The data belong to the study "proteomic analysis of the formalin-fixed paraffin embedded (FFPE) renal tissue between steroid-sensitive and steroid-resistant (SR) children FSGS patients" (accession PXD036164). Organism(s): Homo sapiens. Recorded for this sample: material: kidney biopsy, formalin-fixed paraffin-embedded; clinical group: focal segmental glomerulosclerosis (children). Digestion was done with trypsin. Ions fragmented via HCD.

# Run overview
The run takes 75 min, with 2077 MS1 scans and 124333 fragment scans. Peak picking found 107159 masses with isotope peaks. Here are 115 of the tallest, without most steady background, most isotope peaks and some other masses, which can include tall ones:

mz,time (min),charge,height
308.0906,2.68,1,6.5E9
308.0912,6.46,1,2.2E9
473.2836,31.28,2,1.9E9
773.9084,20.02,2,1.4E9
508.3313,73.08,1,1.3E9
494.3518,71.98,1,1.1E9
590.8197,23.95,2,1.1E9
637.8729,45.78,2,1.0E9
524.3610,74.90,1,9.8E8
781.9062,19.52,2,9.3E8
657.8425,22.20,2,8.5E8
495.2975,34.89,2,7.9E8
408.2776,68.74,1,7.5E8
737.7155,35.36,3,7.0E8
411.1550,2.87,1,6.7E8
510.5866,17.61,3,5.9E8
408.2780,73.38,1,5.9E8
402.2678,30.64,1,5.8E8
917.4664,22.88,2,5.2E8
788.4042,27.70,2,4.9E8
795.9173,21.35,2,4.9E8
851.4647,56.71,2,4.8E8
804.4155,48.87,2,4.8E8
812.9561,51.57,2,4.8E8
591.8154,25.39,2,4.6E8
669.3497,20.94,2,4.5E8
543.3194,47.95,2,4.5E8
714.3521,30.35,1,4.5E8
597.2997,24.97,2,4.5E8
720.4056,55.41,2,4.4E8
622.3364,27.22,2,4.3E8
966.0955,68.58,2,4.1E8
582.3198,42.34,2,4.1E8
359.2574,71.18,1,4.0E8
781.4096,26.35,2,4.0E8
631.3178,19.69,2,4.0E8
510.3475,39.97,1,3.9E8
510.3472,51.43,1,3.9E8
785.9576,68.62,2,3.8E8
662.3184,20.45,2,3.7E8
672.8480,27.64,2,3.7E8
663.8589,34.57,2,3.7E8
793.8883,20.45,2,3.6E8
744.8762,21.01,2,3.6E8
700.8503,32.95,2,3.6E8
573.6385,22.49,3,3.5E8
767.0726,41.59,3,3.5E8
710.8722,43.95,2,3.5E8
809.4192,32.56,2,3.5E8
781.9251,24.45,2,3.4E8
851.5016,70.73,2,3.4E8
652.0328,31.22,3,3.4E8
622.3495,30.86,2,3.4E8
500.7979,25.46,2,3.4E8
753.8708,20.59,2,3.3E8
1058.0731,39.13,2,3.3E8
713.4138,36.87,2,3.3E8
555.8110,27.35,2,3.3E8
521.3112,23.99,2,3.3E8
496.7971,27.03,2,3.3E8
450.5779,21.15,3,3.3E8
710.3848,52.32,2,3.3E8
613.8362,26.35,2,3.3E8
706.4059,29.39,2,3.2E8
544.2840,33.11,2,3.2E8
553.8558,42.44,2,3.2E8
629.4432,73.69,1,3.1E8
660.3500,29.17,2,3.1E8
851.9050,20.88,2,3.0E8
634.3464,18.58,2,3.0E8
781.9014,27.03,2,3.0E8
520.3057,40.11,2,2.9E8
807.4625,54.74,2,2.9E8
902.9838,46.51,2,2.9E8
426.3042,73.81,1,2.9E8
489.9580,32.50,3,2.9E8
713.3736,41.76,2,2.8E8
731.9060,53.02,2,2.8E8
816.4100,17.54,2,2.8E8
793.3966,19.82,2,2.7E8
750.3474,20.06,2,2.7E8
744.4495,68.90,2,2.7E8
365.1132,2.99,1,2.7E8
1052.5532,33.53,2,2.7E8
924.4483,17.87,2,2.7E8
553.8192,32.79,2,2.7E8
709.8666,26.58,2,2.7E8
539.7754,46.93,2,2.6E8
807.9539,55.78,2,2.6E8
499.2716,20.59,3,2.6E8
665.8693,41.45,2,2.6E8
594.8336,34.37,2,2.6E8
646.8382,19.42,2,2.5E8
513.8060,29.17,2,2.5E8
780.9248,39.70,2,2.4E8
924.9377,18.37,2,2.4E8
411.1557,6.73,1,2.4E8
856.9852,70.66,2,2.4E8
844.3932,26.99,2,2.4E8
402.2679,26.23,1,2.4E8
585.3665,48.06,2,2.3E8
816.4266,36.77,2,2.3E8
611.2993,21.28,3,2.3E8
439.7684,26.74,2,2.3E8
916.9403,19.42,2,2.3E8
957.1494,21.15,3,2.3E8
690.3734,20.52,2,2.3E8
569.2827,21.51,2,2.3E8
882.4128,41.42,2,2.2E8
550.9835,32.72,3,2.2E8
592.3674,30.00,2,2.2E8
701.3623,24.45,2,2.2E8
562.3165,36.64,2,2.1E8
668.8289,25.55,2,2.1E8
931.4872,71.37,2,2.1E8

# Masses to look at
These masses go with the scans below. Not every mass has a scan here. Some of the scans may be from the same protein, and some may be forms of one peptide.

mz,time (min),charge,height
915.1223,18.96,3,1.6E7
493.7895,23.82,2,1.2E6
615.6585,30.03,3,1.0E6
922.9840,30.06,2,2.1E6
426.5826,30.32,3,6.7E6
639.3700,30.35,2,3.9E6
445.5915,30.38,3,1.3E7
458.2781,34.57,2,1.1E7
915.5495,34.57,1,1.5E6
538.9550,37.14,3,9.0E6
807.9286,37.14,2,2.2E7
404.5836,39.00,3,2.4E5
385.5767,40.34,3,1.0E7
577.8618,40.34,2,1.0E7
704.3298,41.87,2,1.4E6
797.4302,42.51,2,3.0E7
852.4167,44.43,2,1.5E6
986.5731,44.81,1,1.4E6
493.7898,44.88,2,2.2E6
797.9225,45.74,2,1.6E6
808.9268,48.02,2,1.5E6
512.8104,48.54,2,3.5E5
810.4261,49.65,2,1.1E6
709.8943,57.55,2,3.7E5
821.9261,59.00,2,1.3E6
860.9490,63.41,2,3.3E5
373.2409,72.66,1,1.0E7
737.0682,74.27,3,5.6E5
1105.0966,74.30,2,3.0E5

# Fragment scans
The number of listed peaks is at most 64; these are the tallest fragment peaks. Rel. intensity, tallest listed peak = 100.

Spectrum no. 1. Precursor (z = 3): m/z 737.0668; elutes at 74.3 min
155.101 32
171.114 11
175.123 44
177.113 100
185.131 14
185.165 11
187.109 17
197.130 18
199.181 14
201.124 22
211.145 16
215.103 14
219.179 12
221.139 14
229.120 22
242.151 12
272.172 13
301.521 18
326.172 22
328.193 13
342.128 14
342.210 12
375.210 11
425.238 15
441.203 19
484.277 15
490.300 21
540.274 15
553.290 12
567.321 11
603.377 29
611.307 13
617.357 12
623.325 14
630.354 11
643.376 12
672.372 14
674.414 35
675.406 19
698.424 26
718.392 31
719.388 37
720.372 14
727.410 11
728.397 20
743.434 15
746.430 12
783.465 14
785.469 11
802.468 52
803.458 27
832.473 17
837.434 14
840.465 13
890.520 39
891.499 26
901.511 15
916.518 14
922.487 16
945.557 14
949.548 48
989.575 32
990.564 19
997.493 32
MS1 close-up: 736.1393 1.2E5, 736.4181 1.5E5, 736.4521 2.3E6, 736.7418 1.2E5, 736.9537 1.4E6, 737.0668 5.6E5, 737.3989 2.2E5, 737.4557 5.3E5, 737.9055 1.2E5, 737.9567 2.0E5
Likeliest peptide: DPEVVASELGYVFQAITLTR isolated at M+1, 99%
Annotation: 326.17 is internal PEV | 342.13 is b3 | 425.24 is internal PEVV | 441.20 is b4 | 490.30 is y4 | 540.27 is b5 | 603.38 is y5 | 611.31 is b6 | 674.41 is y6 | 802.47 is y7 | 949.55 is y8 | 997.49 is b10

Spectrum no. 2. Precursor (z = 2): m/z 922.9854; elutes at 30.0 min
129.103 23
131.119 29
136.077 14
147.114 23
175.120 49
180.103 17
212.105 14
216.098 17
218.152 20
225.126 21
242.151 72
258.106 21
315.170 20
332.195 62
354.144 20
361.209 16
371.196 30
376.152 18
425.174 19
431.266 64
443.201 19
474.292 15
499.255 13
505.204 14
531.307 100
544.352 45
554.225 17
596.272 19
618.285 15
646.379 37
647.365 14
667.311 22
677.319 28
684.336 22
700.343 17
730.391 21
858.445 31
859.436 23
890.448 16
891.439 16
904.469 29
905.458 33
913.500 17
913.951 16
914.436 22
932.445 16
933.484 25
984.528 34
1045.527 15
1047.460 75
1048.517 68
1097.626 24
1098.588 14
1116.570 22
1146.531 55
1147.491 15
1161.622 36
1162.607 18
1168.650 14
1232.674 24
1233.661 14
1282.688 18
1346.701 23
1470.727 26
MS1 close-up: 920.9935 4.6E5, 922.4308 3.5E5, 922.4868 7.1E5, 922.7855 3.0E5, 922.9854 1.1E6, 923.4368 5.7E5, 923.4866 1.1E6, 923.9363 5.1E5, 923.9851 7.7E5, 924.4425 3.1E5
Likeliest peptide: LQEQNAIDM(ox)EIIVNAK, 99%
Annotation: 129.10 is y1-H2O | 147.11 is y1 | 218.15 is y2 | 225.13 is b2-NH3 | 242.15 is b2 | 315.17 is y3-NH3 | 332.20 is y3 | 371.20 is b3 | 431.27 is y4 | 499.26 is b4 | 505.20 is internal IDM(ox)E | 544.35 is y5 | 596.27 is b5-NH3 | 667.31 is b6-NH3 | 684.34 is b6 | 1097.63 is y10-CH4SO | 1161.62 is y10 | 1232.67 is y11 | 1346.70 is y12

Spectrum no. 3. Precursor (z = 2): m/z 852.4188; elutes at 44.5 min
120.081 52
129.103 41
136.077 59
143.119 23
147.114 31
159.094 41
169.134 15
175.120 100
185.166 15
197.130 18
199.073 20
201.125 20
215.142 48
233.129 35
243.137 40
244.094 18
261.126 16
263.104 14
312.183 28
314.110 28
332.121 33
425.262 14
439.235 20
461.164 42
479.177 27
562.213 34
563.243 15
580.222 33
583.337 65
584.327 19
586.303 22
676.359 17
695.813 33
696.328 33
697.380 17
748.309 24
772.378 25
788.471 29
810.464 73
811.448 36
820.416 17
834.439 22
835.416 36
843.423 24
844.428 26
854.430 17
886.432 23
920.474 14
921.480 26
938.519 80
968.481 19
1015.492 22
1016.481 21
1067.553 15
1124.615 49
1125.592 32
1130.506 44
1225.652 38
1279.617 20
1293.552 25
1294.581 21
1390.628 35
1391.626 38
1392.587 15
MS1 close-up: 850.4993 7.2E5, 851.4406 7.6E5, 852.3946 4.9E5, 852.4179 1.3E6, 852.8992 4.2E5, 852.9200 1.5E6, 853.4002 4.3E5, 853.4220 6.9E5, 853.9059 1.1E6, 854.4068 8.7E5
Likeliest peptide: (fo)-FSSETWQNLGTLHR, 80%; or FS(fo)SETWQNLGTLHR, 5%
Too few site-determining ions to place the modification firmly.
Annotation for the leading candidate: 120.08 is imm. F | 159.09 is imm. W | 175.12 is y1 | 263.10 is b2 | 312.18 is y2 | 332.12 is b3-H2O | 425.26 is y3 | 461.16 is b4-H2O | 479.18 is b4 | 562.21 is b5-H2O | 580.22 is b5 | 583.34 is y5 | 748.31 is b6-H2O | 810.46 is y7 | 843.42 is p-H2O++ | 921.48 is y8-NH3 | 938.52 is y8 | 1124.62 is y9 | 1225.65 is y10

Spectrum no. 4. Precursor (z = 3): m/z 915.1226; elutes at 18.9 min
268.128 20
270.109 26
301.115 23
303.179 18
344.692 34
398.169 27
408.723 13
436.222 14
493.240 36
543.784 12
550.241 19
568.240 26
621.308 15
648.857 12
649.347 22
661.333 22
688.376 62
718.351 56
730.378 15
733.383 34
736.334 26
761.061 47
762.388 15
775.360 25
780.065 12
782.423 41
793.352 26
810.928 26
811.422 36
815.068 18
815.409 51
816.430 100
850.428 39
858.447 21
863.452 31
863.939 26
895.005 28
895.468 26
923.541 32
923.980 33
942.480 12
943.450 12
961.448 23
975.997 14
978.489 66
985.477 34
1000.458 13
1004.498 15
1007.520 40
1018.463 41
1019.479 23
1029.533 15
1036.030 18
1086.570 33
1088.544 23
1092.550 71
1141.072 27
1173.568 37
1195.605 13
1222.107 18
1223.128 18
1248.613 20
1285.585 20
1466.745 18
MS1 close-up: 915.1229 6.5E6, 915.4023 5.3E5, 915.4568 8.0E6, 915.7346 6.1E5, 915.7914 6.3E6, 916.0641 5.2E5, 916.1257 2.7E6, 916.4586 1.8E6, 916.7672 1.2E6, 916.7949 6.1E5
Likeliest peptide: not identified

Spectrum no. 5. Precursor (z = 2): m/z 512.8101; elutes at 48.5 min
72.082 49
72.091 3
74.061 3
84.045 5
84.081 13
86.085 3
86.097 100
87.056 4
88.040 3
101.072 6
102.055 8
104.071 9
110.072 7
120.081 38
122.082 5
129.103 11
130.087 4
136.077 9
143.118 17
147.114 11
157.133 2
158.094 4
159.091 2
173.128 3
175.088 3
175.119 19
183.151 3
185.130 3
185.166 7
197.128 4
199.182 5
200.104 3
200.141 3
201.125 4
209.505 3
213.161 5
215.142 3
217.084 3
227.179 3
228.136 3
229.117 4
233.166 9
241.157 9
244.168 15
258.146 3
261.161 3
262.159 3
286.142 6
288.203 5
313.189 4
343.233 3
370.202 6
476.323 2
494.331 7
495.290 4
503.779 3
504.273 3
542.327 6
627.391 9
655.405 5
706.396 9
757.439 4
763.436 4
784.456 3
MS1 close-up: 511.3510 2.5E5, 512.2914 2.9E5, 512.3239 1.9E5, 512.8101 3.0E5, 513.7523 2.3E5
Likeliest peptide: (fo)-LVEIAQVPK, 90%
Annotation: 72.08 is imm. V | 84.05 is imm. E-H2O | 84.08 is imm. K-NH3 | 86.10 is imm. L/I | 101.07 is imm. Q | 102.06 is imm. E | 129.10 is y1-H2O | 130.09 is y1-NH3 | 147.11 is y1 | 157.13 is internal IA-CO | 185.13 is internal IA | 197.13 is internal VP | 200.10 is internal AQ | 200.14 is internal QV-CO | 201.13 is internal VE-CO | 213.16 is a2 | 228.14 is internal QV | 229.12 is internal VE | 241.16 is b2 | 244.17 is y2 | 313.19 is internal IAQ | 343.23 is y3 | 370.20 is b3 | 542.33 is y5 | 655.41 is y6 | 763.44 is b7-H2O | 784.46 is y7

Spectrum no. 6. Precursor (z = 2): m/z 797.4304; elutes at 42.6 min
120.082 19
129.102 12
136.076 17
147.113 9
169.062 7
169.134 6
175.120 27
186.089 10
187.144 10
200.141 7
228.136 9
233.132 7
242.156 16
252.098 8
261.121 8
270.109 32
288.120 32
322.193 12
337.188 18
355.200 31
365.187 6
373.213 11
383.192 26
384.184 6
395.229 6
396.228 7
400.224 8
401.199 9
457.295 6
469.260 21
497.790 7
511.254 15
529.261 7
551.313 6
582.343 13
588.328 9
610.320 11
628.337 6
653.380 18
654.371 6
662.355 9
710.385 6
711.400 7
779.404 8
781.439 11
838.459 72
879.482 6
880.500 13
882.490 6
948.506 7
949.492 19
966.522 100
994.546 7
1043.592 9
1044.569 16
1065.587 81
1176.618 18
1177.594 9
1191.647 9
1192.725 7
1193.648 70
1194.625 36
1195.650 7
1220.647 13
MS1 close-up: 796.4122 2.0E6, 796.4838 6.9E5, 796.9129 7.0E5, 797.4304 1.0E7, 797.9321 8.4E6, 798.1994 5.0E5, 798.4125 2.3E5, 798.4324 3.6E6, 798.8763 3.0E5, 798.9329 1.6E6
Likeliest peptide: EGTIQVQGQALFFR, 99%
Annotation: 120.08 is imm. F | 169.06 is b2-H2O | 175.12 is y1 | 186.09 is internal QG | 200.14 is internal QV-CO | 228.14 is internal QV | 270.11 is b3-H2O | 288.12 is b3 | 322.19 is y2 | 383.19 is b4-H2O | 400.22 is internal GTIQ | 469.26 is y3 | 511.25 is b5-H2O | 529.26 is b5 | 582.34 is y4 | 610.32 is b6-H2O | 628.34 is b6 | 653.38 is y5 | 781.44 is y6 | 838.46 is y7 | 949.49 is y8-NH3 | 966.52 is y8 | 1065.59 is y9 | 1176.62 is y10-NH3 | 1193.65 is y10

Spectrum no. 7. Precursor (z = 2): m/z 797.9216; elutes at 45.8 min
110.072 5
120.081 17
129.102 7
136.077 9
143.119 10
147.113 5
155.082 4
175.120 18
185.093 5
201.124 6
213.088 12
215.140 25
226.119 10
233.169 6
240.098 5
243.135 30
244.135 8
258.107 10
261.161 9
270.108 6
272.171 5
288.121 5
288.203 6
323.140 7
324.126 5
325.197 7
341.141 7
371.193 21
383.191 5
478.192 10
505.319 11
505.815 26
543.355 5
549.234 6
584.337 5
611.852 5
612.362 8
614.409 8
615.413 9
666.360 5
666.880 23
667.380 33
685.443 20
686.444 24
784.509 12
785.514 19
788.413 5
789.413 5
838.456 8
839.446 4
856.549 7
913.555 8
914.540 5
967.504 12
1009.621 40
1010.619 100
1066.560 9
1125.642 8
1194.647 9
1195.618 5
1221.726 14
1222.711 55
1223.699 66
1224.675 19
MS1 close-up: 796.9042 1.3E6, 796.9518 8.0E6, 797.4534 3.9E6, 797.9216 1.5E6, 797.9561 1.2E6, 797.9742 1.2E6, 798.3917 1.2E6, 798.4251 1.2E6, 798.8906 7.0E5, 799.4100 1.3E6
Likeliest peptide: EGTIQVQGQ(deam)ALFFR, 40%; or EGTIQVQ(deam)GQALFFR, 35%
Too few site-determining ions to place the modification firmly.
Annotation for the leading candidate: 120.08 is imm. F | 175.12 is y1 | 270.11 is b3-H2O | 288.12 is b3 | 383.19 is b4-H2O | 789.41 is p-NH3++ | 839.45 is y7 | 967.50 is y8

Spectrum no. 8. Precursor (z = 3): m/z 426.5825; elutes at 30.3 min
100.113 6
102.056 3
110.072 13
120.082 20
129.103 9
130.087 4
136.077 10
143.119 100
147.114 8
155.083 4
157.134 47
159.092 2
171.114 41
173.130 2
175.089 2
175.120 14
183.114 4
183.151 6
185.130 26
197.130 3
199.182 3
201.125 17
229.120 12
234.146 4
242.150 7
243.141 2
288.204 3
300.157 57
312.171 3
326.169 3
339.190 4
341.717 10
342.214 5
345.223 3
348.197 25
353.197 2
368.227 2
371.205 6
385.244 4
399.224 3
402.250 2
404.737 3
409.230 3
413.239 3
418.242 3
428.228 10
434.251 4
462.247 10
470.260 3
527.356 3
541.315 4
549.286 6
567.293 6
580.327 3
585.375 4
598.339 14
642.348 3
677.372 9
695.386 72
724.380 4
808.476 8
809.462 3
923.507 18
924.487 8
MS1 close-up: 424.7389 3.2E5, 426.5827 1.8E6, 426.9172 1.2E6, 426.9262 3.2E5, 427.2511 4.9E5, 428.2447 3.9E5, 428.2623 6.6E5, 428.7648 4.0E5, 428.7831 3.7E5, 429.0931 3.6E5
Likeliest peptide: AVAIDLPGLGHSK, 99%
Annotation: 110.07 is imm. H | 129.10 is y1-H2O | 130.09 is y1-NH3 | 143.12 is a2 | 147.11 is y1 | 155.08 is internal PG | 157.13 is internal AI-CO | 171.11 is b2 | 185.13 is internal AI | 201.13 is internal ID-CO | 229.12 is internal ID | 234.15 is y2 | 242.15 is b3 | 300.16 is internal AID | 339.19 is y7-H2O++ | 348.20 is y7++ | 353.20 is y3-H2O | 371.21 is y3 | 399.22 is internal VAID | 404.74 is y8++ | 413.24 is internal AIDL | 428.23 is y4 | 462.25 is y9++ | 470.26 is b5 | 541.32 is y5 | 580.33 is y6-H2O | 598.34 is y6 | 677.37 is y7-H2O | 695.39 is y7 | 808.48 is y8 | 923.51 is y9

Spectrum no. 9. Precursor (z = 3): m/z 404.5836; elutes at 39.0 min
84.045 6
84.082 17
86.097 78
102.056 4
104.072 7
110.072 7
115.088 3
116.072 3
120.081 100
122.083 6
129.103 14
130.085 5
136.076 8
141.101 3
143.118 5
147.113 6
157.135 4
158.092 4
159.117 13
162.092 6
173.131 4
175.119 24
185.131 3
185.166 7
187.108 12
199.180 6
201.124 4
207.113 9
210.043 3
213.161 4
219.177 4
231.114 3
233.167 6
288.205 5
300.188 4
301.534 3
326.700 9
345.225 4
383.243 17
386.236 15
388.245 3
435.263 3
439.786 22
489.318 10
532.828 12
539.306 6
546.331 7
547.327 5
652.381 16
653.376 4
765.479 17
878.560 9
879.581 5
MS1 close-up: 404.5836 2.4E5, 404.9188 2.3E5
Likeliest peptide: FSVLLLH(cam)GIR, 90%
Annotation: 86.10 is imm. L/I | 110.07 is imm. H | 120.08 is imm. F | 158.09 is y1-NH3 | 175.12 is y1 | 185.17 is internal VL-CO | 187.11 is internal SV | 207.11 is a2 | 213.16 is internal VL | 288.21 is y2 | 326.70 is y5++ | 345.23 is y3 | 383.24 is y6++ | 439.79 is y7++ | 489.32 is y8++ | 532.83 is y9++ | 539.31 is y4 | 765.48 is y6 | 878.56 is y7

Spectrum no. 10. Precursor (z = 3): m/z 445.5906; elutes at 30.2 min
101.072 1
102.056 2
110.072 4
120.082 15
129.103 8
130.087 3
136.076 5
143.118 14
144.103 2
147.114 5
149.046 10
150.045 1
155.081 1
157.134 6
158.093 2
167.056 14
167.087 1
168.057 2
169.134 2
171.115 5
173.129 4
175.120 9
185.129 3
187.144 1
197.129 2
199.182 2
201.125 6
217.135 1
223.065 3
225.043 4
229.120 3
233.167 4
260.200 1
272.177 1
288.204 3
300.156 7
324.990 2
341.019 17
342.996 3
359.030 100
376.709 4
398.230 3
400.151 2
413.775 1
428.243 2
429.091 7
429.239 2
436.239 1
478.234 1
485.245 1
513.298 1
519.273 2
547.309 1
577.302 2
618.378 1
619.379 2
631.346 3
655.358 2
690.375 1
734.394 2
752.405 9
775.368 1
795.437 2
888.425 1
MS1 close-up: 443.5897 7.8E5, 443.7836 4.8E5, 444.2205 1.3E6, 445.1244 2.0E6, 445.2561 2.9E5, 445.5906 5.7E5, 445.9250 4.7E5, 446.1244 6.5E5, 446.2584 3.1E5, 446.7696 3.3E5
Likeliest peptide: AVAIDLPGLGH(cam)SK, 40%
Annotation: 110.07 is imm. H | 129.10 is y1-H2O | 130.09 is y1-NH3 | 143.12 is a2 | 147.11 is y1 | 171.12 is b2 | 376.71 is y7++ | 485.25 is y4 | 547.31 is y10++ | 655.36 is y6 | 734.39 is y7-H2O | 752.41 is y7

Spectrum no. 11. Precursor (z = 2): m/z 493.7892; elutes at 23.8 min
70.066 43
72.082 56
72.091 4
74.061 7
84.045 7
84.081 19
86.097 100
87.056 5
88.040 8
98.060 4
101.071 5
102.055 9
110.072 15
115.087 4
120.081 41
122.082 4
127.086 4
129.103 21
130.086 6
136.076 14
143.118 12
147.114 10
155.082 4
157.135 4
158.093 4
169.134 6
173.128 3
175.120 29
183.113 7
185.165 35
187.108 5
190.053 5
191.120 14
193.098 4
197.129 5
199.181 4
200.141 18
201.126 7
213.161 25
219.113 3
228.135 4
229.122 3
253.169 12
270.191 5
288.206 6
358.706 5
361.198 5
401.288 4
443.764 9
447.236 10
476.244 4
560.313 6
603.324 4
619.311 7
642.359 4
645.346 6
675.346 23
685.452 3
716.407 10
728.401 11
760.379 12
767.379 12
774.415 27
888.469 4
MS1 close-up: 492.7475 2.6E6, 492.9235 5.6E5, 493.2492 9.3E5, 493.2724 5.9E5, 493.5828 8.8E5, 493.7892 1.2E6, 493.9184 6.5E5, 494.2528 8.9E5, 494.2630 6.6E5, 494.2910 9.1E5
Likeliest peptide: VLVS(fo)LSAGGR, 90%
Annotation: 72.08 is imm. V | 86.10 is imm. L/I | 158.09 is y1-NH3 | 173.13 is internal LS-CO | 175.12 is y1 | 183.11 is internal LS-H2O | 185.17 is a2 | 201.13 is internal LS | 213.16 is b2 | 447.24 is y5 | 560.31 is y6 | 675.35 is y7 | 774.42 is y8

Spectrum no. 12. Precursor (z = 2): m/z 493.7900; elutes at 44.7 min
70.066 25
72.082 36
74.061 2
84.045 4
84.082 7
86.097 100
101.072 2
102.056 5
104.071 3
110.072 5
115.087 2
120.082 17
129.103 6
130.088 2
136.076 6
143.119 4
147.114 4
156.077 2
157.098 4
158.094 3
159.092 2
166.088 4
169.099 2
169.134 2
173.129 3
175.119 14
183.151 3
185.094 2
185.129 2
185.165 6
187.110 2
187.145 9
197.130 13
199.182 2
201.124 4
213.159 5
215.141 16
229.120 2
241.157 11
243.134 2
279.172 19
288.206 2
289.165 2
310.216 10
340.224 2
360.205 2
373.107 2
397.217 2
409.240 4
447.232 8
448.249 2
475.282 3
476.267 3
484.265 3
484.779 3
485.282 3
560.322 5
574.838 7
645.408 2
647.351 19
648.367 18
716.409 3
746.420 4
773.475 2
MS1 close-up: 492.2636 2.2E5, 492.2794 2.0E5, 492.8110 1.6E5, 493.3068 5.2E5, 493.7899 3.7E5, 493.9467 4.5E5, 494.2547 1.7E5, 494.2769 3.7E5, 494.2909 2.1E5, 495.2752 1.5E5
Same precursor as scan 11, but 21 min later. A modification may sit on another residue here, which would move the fragments between the two sites. Shared peaks include that scan's y1, y5 and y6.
Likeliest peptide: (fo)-VLVSLSAGGR, 90%
Annotation: 72.08 is imm. V | 86.10 is imm. L/I | 158.09 is y1-NH3 | 169.10 is internal VS-H2O | 173.13 is internal SL-CO | 175.12 is y1 | 187.11 is internal VS | 201.12 is internal SL | 213.16 is a2 | 241.16 is b2 | 289.17 is y3 | 340.22 is b3 | 360.21 is y4 | 409.24 is b4-H2O | 447.23 is y5 | 484.78 is p-H2O++ | 485.28 is p-NH3++ | 560.32 is y6 | 647.35 is y7 | 746.42 is y8

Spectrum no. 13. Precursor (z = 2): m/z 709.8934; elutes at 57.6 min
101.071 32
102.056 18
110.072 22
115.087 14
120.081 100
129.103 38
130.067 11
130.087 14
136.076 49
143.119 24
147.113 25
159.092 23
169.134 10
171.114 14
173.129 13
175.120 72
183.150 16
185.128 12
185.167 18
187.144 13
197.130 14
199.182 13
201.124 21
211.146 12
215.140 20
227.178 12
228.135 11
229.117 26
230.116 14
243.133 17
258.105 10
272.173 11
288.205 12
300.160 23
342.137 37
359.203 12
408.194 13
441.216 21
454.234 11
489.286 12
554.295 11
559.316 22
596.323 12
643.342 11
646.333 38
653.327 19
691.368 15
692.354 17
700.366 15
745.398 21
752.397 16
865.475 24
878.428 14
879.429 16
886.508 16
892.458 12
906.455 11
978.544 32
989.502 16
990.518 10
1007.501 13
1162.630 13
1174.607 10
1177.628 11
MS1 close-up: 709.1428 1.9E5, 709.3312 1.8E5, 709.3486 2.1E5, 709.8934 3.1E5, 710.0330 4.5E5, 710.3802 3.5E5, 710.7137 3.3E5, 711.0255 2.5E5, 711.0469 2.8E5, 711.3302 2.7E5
Likeliest peptide: (fo)-GAQGVILVYDVTR, 85%
Annotation: 101.07 is imm. Q | 136.08 is imm. Y | 175.12 is y1 | 342.14 is b4 | 441.22 is b5 | 554.30 is b6 | 559.32 is y10-NH3++ | 653.33 is y5 | 752.40 is y6 | 865.48 is y7 | 978.54 is y8

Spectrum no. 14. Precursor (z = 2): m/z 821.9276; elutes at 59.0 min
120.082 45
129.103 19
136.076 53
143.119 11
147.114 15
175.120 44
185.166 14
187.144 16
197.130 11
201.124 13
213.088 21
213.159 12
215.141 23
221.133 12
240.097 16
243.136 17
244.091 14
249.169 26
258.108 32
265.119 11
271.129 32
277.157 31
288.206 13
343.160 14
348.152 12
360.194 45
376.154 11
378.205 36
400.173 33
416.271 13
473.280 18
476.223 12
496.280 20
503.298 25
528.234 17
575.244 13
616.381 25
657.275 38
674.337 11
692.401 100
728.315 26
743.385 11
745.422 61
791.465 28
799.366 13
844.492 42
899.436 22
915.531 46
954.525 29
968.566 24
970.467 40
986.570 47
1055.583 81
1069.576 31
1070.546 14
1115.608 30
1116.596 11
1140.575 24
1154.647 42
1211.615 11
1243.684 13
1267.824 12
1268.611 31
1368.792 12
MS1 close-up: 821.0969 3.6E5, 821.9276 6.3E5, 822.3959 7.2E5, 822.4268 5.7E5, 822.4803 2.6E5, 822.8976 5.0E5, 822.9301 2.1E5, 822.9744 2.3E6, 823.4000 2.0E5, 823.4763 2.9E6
Likeliest peptide: (fo)-EIEQEAAVELSQLR, 90%
Annotation: 175.12 is y1 | 243.14 is a2 | 271.13 is b2 | 288.21 is y2 | 400.17 is b3 | 503.30 is y4 | 528.23 is b4 | 616.38 is y5 | 657.28 is b5 | 728.32 is b6 | 745.42 is y6 | 844.49 is y7 | 915.53 is y8 | 968.57 is y9-H2O | 986.57 is y9 | 1115.61 is y10 | 1243.68 is y11

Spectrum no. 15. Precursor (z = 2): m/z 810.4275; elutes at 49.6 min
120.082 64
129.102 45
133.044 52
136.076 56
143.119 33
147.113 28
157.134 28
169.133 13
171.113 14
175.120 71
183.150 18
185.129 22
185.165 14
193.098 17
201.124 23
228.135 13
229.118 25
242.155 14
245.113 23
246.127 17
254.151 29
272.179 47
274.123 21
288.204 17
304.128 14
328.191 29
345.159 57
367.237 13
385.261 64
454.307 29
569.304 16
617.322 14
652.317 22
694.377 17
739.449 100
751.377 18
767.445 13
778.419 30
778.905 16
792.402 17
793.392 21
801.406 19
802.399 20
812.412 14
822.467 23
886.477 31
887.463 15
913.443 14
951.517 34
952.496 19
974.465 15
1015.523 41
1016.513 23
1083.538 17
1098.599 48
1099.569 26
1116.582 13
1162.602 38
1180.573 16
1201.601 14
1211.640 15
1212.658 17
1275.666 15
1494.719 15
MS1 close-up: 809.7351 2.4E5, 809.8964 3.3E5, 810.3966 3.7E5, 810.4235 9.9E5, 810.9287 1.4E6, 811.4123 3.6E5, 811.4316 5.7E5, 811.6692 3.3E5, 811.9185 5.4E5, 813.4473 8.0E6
Likeliest peptide: ALC(cam)LFEM(ox)PTGVPLR, 99%
Annotation: 120.08 is imm. F | 133.04 is imm. C(cam) | 157.13 is a2 | 175.12 is y1 | 185.13 is b2 | 254.15 is internal GVP | 288.20 is y2 | 345.16 is b3 | 367.24 is internal GVPL | 385.26 is y3 | 739.45 is y7 | 778.42 is p-CH4SO++ | 801.41 is p-H2O++ | 886.48 is y8 | 1015.52 is y9 | 1098.60 is y10-CH4SO | 1162.60 is y10 | 1275.67 is y11

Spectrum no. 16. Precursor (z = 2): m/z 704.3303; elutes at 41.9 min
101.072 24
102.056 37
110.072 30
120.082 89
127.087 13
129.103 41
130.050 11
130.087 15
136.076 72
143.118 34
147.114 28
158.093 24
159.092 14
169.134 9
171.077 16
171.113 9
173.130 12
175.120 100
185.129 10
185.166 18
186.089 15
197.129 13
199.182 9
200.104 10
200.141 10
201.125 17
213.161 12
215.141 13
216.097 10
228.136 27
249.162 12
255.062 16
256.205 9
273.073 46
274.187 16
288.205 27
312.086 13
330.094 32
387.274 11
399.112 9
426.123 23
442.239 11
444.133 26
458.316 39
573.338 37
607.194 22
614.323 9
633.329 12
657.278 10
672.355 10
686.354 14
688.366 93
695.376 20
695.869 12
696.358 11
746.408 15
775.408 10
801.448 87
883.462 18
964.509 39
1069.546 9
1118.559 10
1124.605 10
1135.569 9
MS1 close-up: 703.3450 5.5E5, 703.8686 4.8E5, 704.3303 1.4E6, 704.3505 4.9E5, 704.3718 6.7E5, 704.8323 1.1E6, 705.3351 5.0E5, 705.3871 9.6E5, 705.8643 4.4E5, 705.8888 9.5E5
Likeliest peptide: (fo)-DEGNYLDDALVR, 75%
Annotation: 102.06 is imm. E | 136.08 is imm. Y | 158.09 is y1-NH3 | 175.12 is y1 | 185.13 is internal AL | 185.17 is internal LV-CO | 213.16 is internal LV | 255.06 is b2-H2O | 273.07 is b2 | 274.19 is y2 | 312.09 is b3-H2O | 330.09 is b3 | 387.27 is y3 | 426.12 is b4-H2O | 444.13 is b4 | 458.32 is y4 | 573.34 is y5 | 607.19 is b5 | 688.37 is y6 | 801.45 is y7 | 964.51 is y8 | 1118.56 is y10-NH3 | 1135.57 is y10

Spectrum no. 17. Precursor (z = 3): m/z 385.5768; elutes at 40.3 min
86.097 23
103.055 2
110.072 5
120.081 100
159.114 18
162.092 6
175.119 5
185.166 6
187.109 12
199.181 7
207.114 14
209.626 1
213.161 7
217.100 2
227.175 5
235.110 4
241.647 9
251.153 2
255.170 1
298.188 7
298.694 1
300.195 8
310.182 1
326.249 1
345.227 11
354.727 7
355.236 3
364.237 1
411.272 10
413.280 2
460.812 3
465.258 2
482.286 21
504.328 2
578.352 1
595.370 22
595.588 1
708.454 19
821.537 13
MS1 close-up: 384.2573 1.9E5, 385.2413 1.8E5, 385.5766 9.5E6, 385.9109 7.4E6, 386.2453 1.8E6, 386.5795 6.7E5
Against scan 9, the neutral mass is about 57.02 Da lighter. The peaks in common include that scan's y1 and y3. Moved by the same mass, divided by the ion's charge: that scan's y4 to 482.29, y5++ to 298.19, y6 to 708.45, y6++ to 354.73, y7 to 821.54.
Likeliest peptide: FSVLLLHGIR, 99%
Annotation: 86.10 is imm. L/I | 110.07 is imm. H | 120.08 is imm. F | 159.11 is internal SV-CO | 175.12 is y1 | 185.17 is internal VL-CO | 187.11 is internal SV | 199.18 is internal LL-CO | 207.11 is a2 | 213.16 is internal VL | 217.10 is b2-H2O | 227.18 is internal LL | 235.11 is b2 | 241.65 is y4++ | 251.15 is internal LH | 298.19 is y5++ | 300.20 is internal SVL | 345.23 is y3 | 354.73 is y6++ | 364.24 is internal LLH | 411.27 is y7++ | 413.28 is internal SVLL | 460.81 is y8++ | 465.26 is y4-NH3 | 482.29 is y4 | 504.33 is y9++ | 578.35 is y5-NH3 | 595.37 is y5 | 708.45 is y6 | 821.54 is y7

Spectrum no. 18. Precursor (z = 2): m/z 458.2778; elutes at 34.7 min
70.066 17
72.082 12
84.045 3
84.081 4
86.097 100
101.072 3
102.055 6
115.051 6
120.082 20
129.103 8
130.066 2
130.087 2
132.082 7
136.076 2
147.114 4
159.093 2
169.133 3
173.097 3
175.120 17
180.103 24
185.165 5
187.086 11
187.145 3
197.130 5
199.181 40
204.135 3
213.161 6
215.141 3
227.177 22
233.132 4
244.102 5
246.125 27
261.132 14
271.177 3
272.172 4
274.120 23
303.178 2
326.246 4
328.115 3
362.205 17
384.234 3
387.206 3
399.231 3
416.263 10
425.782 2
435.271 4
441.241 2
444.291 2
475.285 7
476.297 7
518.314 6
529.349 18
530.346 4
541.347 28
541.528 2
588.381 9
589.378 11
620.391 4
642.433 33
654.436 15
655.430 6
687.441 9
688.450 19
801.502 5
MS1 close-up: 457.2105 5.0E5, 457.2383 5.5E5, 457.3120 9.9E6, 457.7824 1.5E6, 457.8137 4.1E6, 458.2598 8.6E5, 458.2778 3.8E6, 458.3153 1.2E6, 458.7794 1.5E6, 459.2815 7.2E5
Likeliest peptide: SWLIIQR, 98%
Annotation: 84.05 is imm. Q-NH3 | 86.10 is imm. L/I | 101.07 is imm. Q | 159.09 is imm. W | 175.12 is y1 | 246.13 is a2 | 274.12 is b2 | 303.18 is y2 | 387.21 is b3 | 399.23 is y3-NH3 | 416.26 is y3 | 529.35 is y4 | 642.43 is y5

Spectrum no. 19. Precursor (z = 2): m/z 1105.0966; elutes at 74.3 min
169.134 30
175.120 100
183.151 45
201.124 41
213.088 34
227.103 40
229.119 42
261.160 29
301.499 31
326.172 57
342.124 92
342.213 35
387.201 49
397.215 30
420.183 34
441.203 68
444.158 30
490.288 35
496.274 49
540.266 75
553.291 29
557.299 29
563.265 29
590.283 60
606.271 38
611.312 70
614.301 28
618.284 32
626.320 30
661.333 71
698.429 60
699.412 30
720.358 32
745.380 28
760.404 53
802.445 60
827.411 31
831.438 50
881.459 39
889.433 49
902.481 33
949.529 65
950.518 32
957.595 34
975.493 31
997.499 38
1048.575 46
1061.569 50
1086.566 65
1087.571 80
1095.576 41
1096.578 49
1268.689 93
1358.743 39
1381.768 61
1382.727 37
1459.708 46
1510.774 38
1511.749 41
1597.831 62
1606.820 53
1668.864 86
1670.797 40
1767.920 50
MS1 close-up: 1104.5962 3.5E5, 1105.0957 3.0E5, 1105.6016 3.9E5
Likeliest peptide: DPEVVASELGYVFQAITLTR isolated at M+1, 99%
Annotation: 175.12 is y1 | 213.09 is b2 | 326.17 is internal PEV | 342.12 is b3 | 441.20 is b4 | 496.27 is internal PEVVA | 540.27 is b5 | 611.31 is b6 | 949.53 is y8 | 997.50 is b10 | 1095.58 is p-H2O++ | 1268.69 is y11 | 1381.77 is y12 | 1597.83 is y14 | 1668.86 is y15

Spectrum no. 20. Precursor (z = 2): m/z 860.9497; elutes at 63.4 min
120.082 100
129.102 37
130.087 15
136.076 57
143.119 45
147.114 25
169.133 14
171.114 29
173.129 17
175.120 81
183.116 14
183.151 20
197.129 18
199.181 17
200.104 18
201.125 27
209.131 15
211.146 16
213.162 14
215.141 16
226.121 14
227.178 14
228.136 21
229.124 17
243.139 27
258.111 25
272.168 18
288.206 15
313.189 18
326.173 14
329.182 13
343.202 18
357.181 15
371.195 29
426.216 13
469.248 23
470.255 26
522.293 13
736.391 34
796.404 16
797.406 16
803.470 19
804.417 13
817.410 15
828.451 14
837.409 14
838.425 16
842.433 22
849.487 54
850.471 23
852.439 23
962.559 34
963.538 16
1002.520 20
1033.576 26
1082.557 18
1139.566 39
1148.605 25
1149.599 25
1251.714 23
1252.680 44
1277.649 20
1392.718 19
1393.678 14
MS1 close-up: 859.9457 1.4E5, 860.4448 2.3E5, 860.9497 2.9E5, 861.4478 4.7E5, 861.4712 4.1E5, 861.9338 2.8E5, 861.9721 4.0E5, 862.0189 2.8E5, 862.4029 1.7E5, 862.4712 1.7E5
Likeliest peptide: GLGTDEDAIIS(fo)VLAYR, 85%
Annotation: 136.08 is imm. Y | 143.12 is a2 | 171.11 is b2 | 175.12 is y1 | 228.14 is b3 | 329.18 is b4 | 736.39 is y6 | 849.49 is y7 | 852.44 is p-NH3++ | 962.56 is y8 | 1277.65 is y11 | 1392.72 is y12

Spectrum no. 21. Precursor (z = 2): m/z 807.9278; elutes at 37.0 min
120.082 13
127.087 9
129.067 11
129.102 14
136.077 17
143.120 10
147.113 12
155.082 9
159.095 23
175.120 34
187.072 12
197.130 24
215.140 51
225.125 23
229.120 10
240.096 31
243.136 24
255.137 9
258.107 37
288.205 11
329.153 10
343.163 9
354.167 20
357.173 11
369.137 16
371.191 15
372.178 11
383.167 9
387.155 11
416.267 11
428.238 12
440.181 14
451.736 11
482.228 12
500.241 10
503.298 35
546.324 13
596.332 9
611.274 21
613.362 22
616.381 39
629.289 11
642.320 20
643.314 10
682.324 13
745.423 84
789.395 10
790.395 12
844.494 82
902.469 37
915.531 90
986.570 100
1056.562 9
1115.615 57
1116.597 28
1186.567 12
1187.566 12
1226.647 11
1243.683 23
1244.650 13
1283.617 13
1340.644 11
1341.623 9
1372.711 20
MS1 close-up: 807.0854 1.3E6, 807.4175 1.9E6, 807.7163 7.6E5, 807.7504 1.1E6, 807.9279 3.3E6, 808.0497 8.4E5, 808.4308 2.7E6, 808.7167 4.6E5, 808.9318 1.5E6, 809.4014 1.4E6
Compared with scan 14, the neutral mass is about 28.00 Da lighter. Recurring here: that scan's y4, y5, y6, y7, y8, y9, y10 and y11. Shifted by that mass: that scan's b2 to 243.14, b3 to 372.18, b4 to 500.24, b5 to 629.29.
Likeliest peptide: EIEQEAAVELSQLR, 99%
Annotation: 175.12 is y1 | 215.14 is a2 | 225.13 is b2-H2O | 229.12 is internal VE | 243.14 is b2 | 288.21 is y2 | 354.17 is b3-H2O | 372.18 is b3 | 387.16 is internal EQE | 416.27 is y3 | 482.23 is b4-H2O | 500.24 is b4 | 503.30 is y4 | 611.27 is b5-H2O | 616.38 is y5 | 629.29 is b5 | 745.42 is y6 | 844.49 is y7 | 915.53 is y8 | 986.57 is y9 | 1115.62 is y10 | 1226.65 is y11-NH3 | 1243.68 is y11 | 1372.71 is y12

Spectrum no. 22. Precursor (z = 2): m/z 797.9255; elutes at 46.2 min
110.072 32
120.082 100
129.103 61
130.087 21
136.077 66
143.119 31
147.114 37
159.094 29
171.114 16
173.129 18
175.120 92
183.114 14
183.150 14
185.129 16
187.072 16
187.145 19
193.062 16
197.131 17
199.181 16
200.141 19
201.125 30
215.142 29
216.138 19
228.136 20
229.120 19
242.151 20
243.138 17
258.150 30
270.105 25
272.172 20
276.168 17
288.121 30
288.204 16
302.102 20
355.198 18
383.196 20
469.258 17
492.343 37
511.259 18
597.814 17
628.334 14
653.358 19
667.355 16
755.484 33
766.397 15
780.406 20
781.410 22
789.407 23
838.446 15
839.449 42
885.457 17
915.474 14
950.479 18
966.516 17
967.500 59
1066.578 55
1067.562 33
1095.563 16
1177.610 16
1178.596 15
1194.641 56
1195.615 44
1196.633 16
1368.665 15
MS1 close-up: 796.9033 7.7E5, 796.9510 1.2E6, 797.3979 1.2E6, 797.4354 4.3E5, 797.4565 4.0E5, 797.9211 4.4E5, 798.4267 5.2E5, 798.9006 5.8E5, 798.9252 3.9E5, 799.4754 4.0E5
Compared with scan 6, the neutral mass is about 0.99 Da heavier. The peaks in common include scan 6's b3, b6, y1 and y3. Shifted by that mass: scan 6's y7 to 839.45, y8 to 967.50, y9 to 1066.58, y10 to 1194.64.
Likeliest peptide: EGTIQVQGQ(deam)ALFFR, 95%
Annotation: 120.08 is imm. F | 175.12 is y1 | 187.07 is b2 | 270.11 is b3-H2O | 288.12 is b3 | 383.20 is b4-H2O | 469.26 is y3 | 511.26 is b5-H2O | 597.81 is y10++ | 628.33 is b6 | 789.41 is p-NH3++ | 839.45 is y7 | 950.48 is y8-NH3 | 967.50 is y8 | 1066.58 is y9 | 1177.61 is y10-NH3 | 1194.64 is y10

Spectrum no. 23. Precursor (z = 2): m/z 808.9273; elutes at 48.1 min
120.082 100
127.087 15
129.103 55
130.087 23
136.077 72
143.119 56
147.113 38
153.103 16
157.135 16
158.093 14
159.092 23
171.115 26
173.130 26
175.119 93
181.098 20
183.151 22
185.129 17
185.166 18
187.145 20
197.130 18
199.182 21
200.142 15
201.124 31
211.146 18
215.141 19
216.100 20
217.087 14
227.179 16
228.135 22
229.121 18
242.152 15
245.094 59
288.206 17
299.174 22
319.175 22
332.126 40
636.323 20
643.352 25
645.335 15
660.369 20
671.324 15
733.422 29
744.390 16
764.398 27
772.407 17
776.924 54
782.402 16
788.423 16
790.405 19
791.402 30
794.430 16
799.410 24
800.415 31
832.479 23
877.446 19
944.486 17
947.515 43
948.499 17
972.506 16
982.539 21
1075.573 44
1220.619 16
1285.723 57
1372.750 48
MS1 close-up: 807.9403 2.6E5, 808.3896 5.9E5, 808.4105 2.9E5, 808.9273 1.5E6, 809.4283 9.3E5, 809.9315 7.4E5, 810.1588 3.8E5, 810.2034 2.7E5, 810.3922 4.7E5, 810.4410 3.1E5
Likeliest peptide: PM(ox)SPLQDVSTIIGSR, 75%; or P(ox)MSPLQDVSTIIGSR, 25%
Too few site-determining ions to place the modification firmly.
Annotation for the leading candidate: 158.09 is y1-NH3 | 175.12 is y1 | 181.10 is b2-CH4SO | 245.09 is b2 | 319.18 is y3 | 332.13 is b3 | 643.35 is y12++ | 733.42 is y7 | 776.92 is p-CH4SO++ | 800.42 is p-NH3++ | 832.48 is y8 | 947.52 is y9 | 1075.57 is y10 | 1285.72 is y12 | 1372.75 is y13

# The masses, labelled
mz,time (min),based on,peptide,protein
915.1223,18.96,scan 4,not assigned,-
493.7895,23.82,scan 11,VLVS(fo)LSAGGR,ANXA4
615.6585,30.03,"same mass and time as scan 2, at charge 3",LQEQNAIDM(ox)EIIVNAK,UGP2
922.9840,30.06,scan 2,LQEQNAIDM(ox)EIIVNAK,UGP2
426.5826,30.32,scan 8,AVAIDLPGLGHSK,ABHD14B
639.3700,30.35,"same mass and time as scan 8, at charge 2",AVAIDLPGLGHSK,ABHD14B
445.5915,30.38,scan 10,AVAIDLPGLGH(cam)SK (only a guess),"ABHD14B, if the peptide is right"
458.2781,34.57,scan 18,SWLIIQR,AOC1
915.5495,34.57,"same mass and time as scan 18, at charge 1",SWLIIQR,AOC1
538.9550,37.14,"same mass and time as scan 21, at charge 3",EIEQEAAVELSQLR,UQCRFS1
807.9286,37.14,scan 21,EIEQEAAVELSQLR,UQCRFS1
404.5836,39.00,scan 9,FSVLLLH(cam)GIR,ABHD14B
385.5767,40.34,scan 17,FSVLLLHGIR,ABHD14B
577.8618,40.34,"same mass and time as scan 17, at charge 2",FSVLLLHGIR,ABHD14B
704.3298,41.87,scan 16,(fo)-DEGNYLDDALVR (uncertain),"ANXA4, if the peptide is right"
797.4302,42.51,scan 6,EGTIQVQGQALFFR,ABHD14B
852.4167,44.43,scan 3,(fo)-FSSETWQNLGTLHR (site uncertain),ABHD14B
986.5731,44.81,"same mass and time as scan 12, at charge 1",(fo)-VLVSLSAGGR,ANXA4
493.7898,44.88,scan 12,(fo)-VLVSLSAGGR,ANXA4
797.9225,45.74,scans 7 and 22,EGTIQVQGQ(deam)ALFFR,ABHD14B
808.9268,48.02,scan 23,PM(ox)SPLQDVSTIIGSR (site uncertain),RELCH
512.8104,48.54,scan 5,(fo)-LVEIAQVPK,UGP2
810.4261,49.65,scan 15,ALC(cam)LFEM(ox)PTGVPLR,AOC1
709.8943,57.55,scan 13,(fo)-GAQGVILVYDVTR,RAB18
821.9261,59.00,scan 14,(fo)-EIEQEAAVELSQLR,UQCRFS1
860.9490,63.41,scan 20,GLGTDEDAIIS(fo)VLAYR,ANXA4
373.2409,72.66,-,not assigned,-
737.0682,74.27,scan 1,DPEVVASELGYVFQAITLTR isolated at M+1,UROD
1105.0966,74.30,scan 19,DPEVVASELGYVFQAITLTR isolated at M+1,UROD

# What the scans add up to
- Scans 2 and 5: 2 peptides of UTP--glucose-1-phosphate uridylyltransferase (UGP2, Q16851). These scans cover residues 304-312 and 342-357 of its 508 residues.
- Scans 3, 6, 8, 9, 17 and 22: 4 peptides of Putative protein-lysine deacylase ABHD14B (ABHD14B, Q96IU4). These scans cover residues 9-22, 33-56 and 64-76 of its 210 residues. Scans 7 and 10 may belong here too.
- Scans 11, 12 and 20: 2 peptides of Annexin A4 (ANXA4, P09525). These scans cover residues 29-44 and 151-160 of its 319 residues. Scan 16 may belong here too.
- Scans 15 and 18: 2 peptides of Diamine oxidase [copper-containing] (AOC1, P19801). These scans cover residues 199-205 and 415-428 of its 751 residues.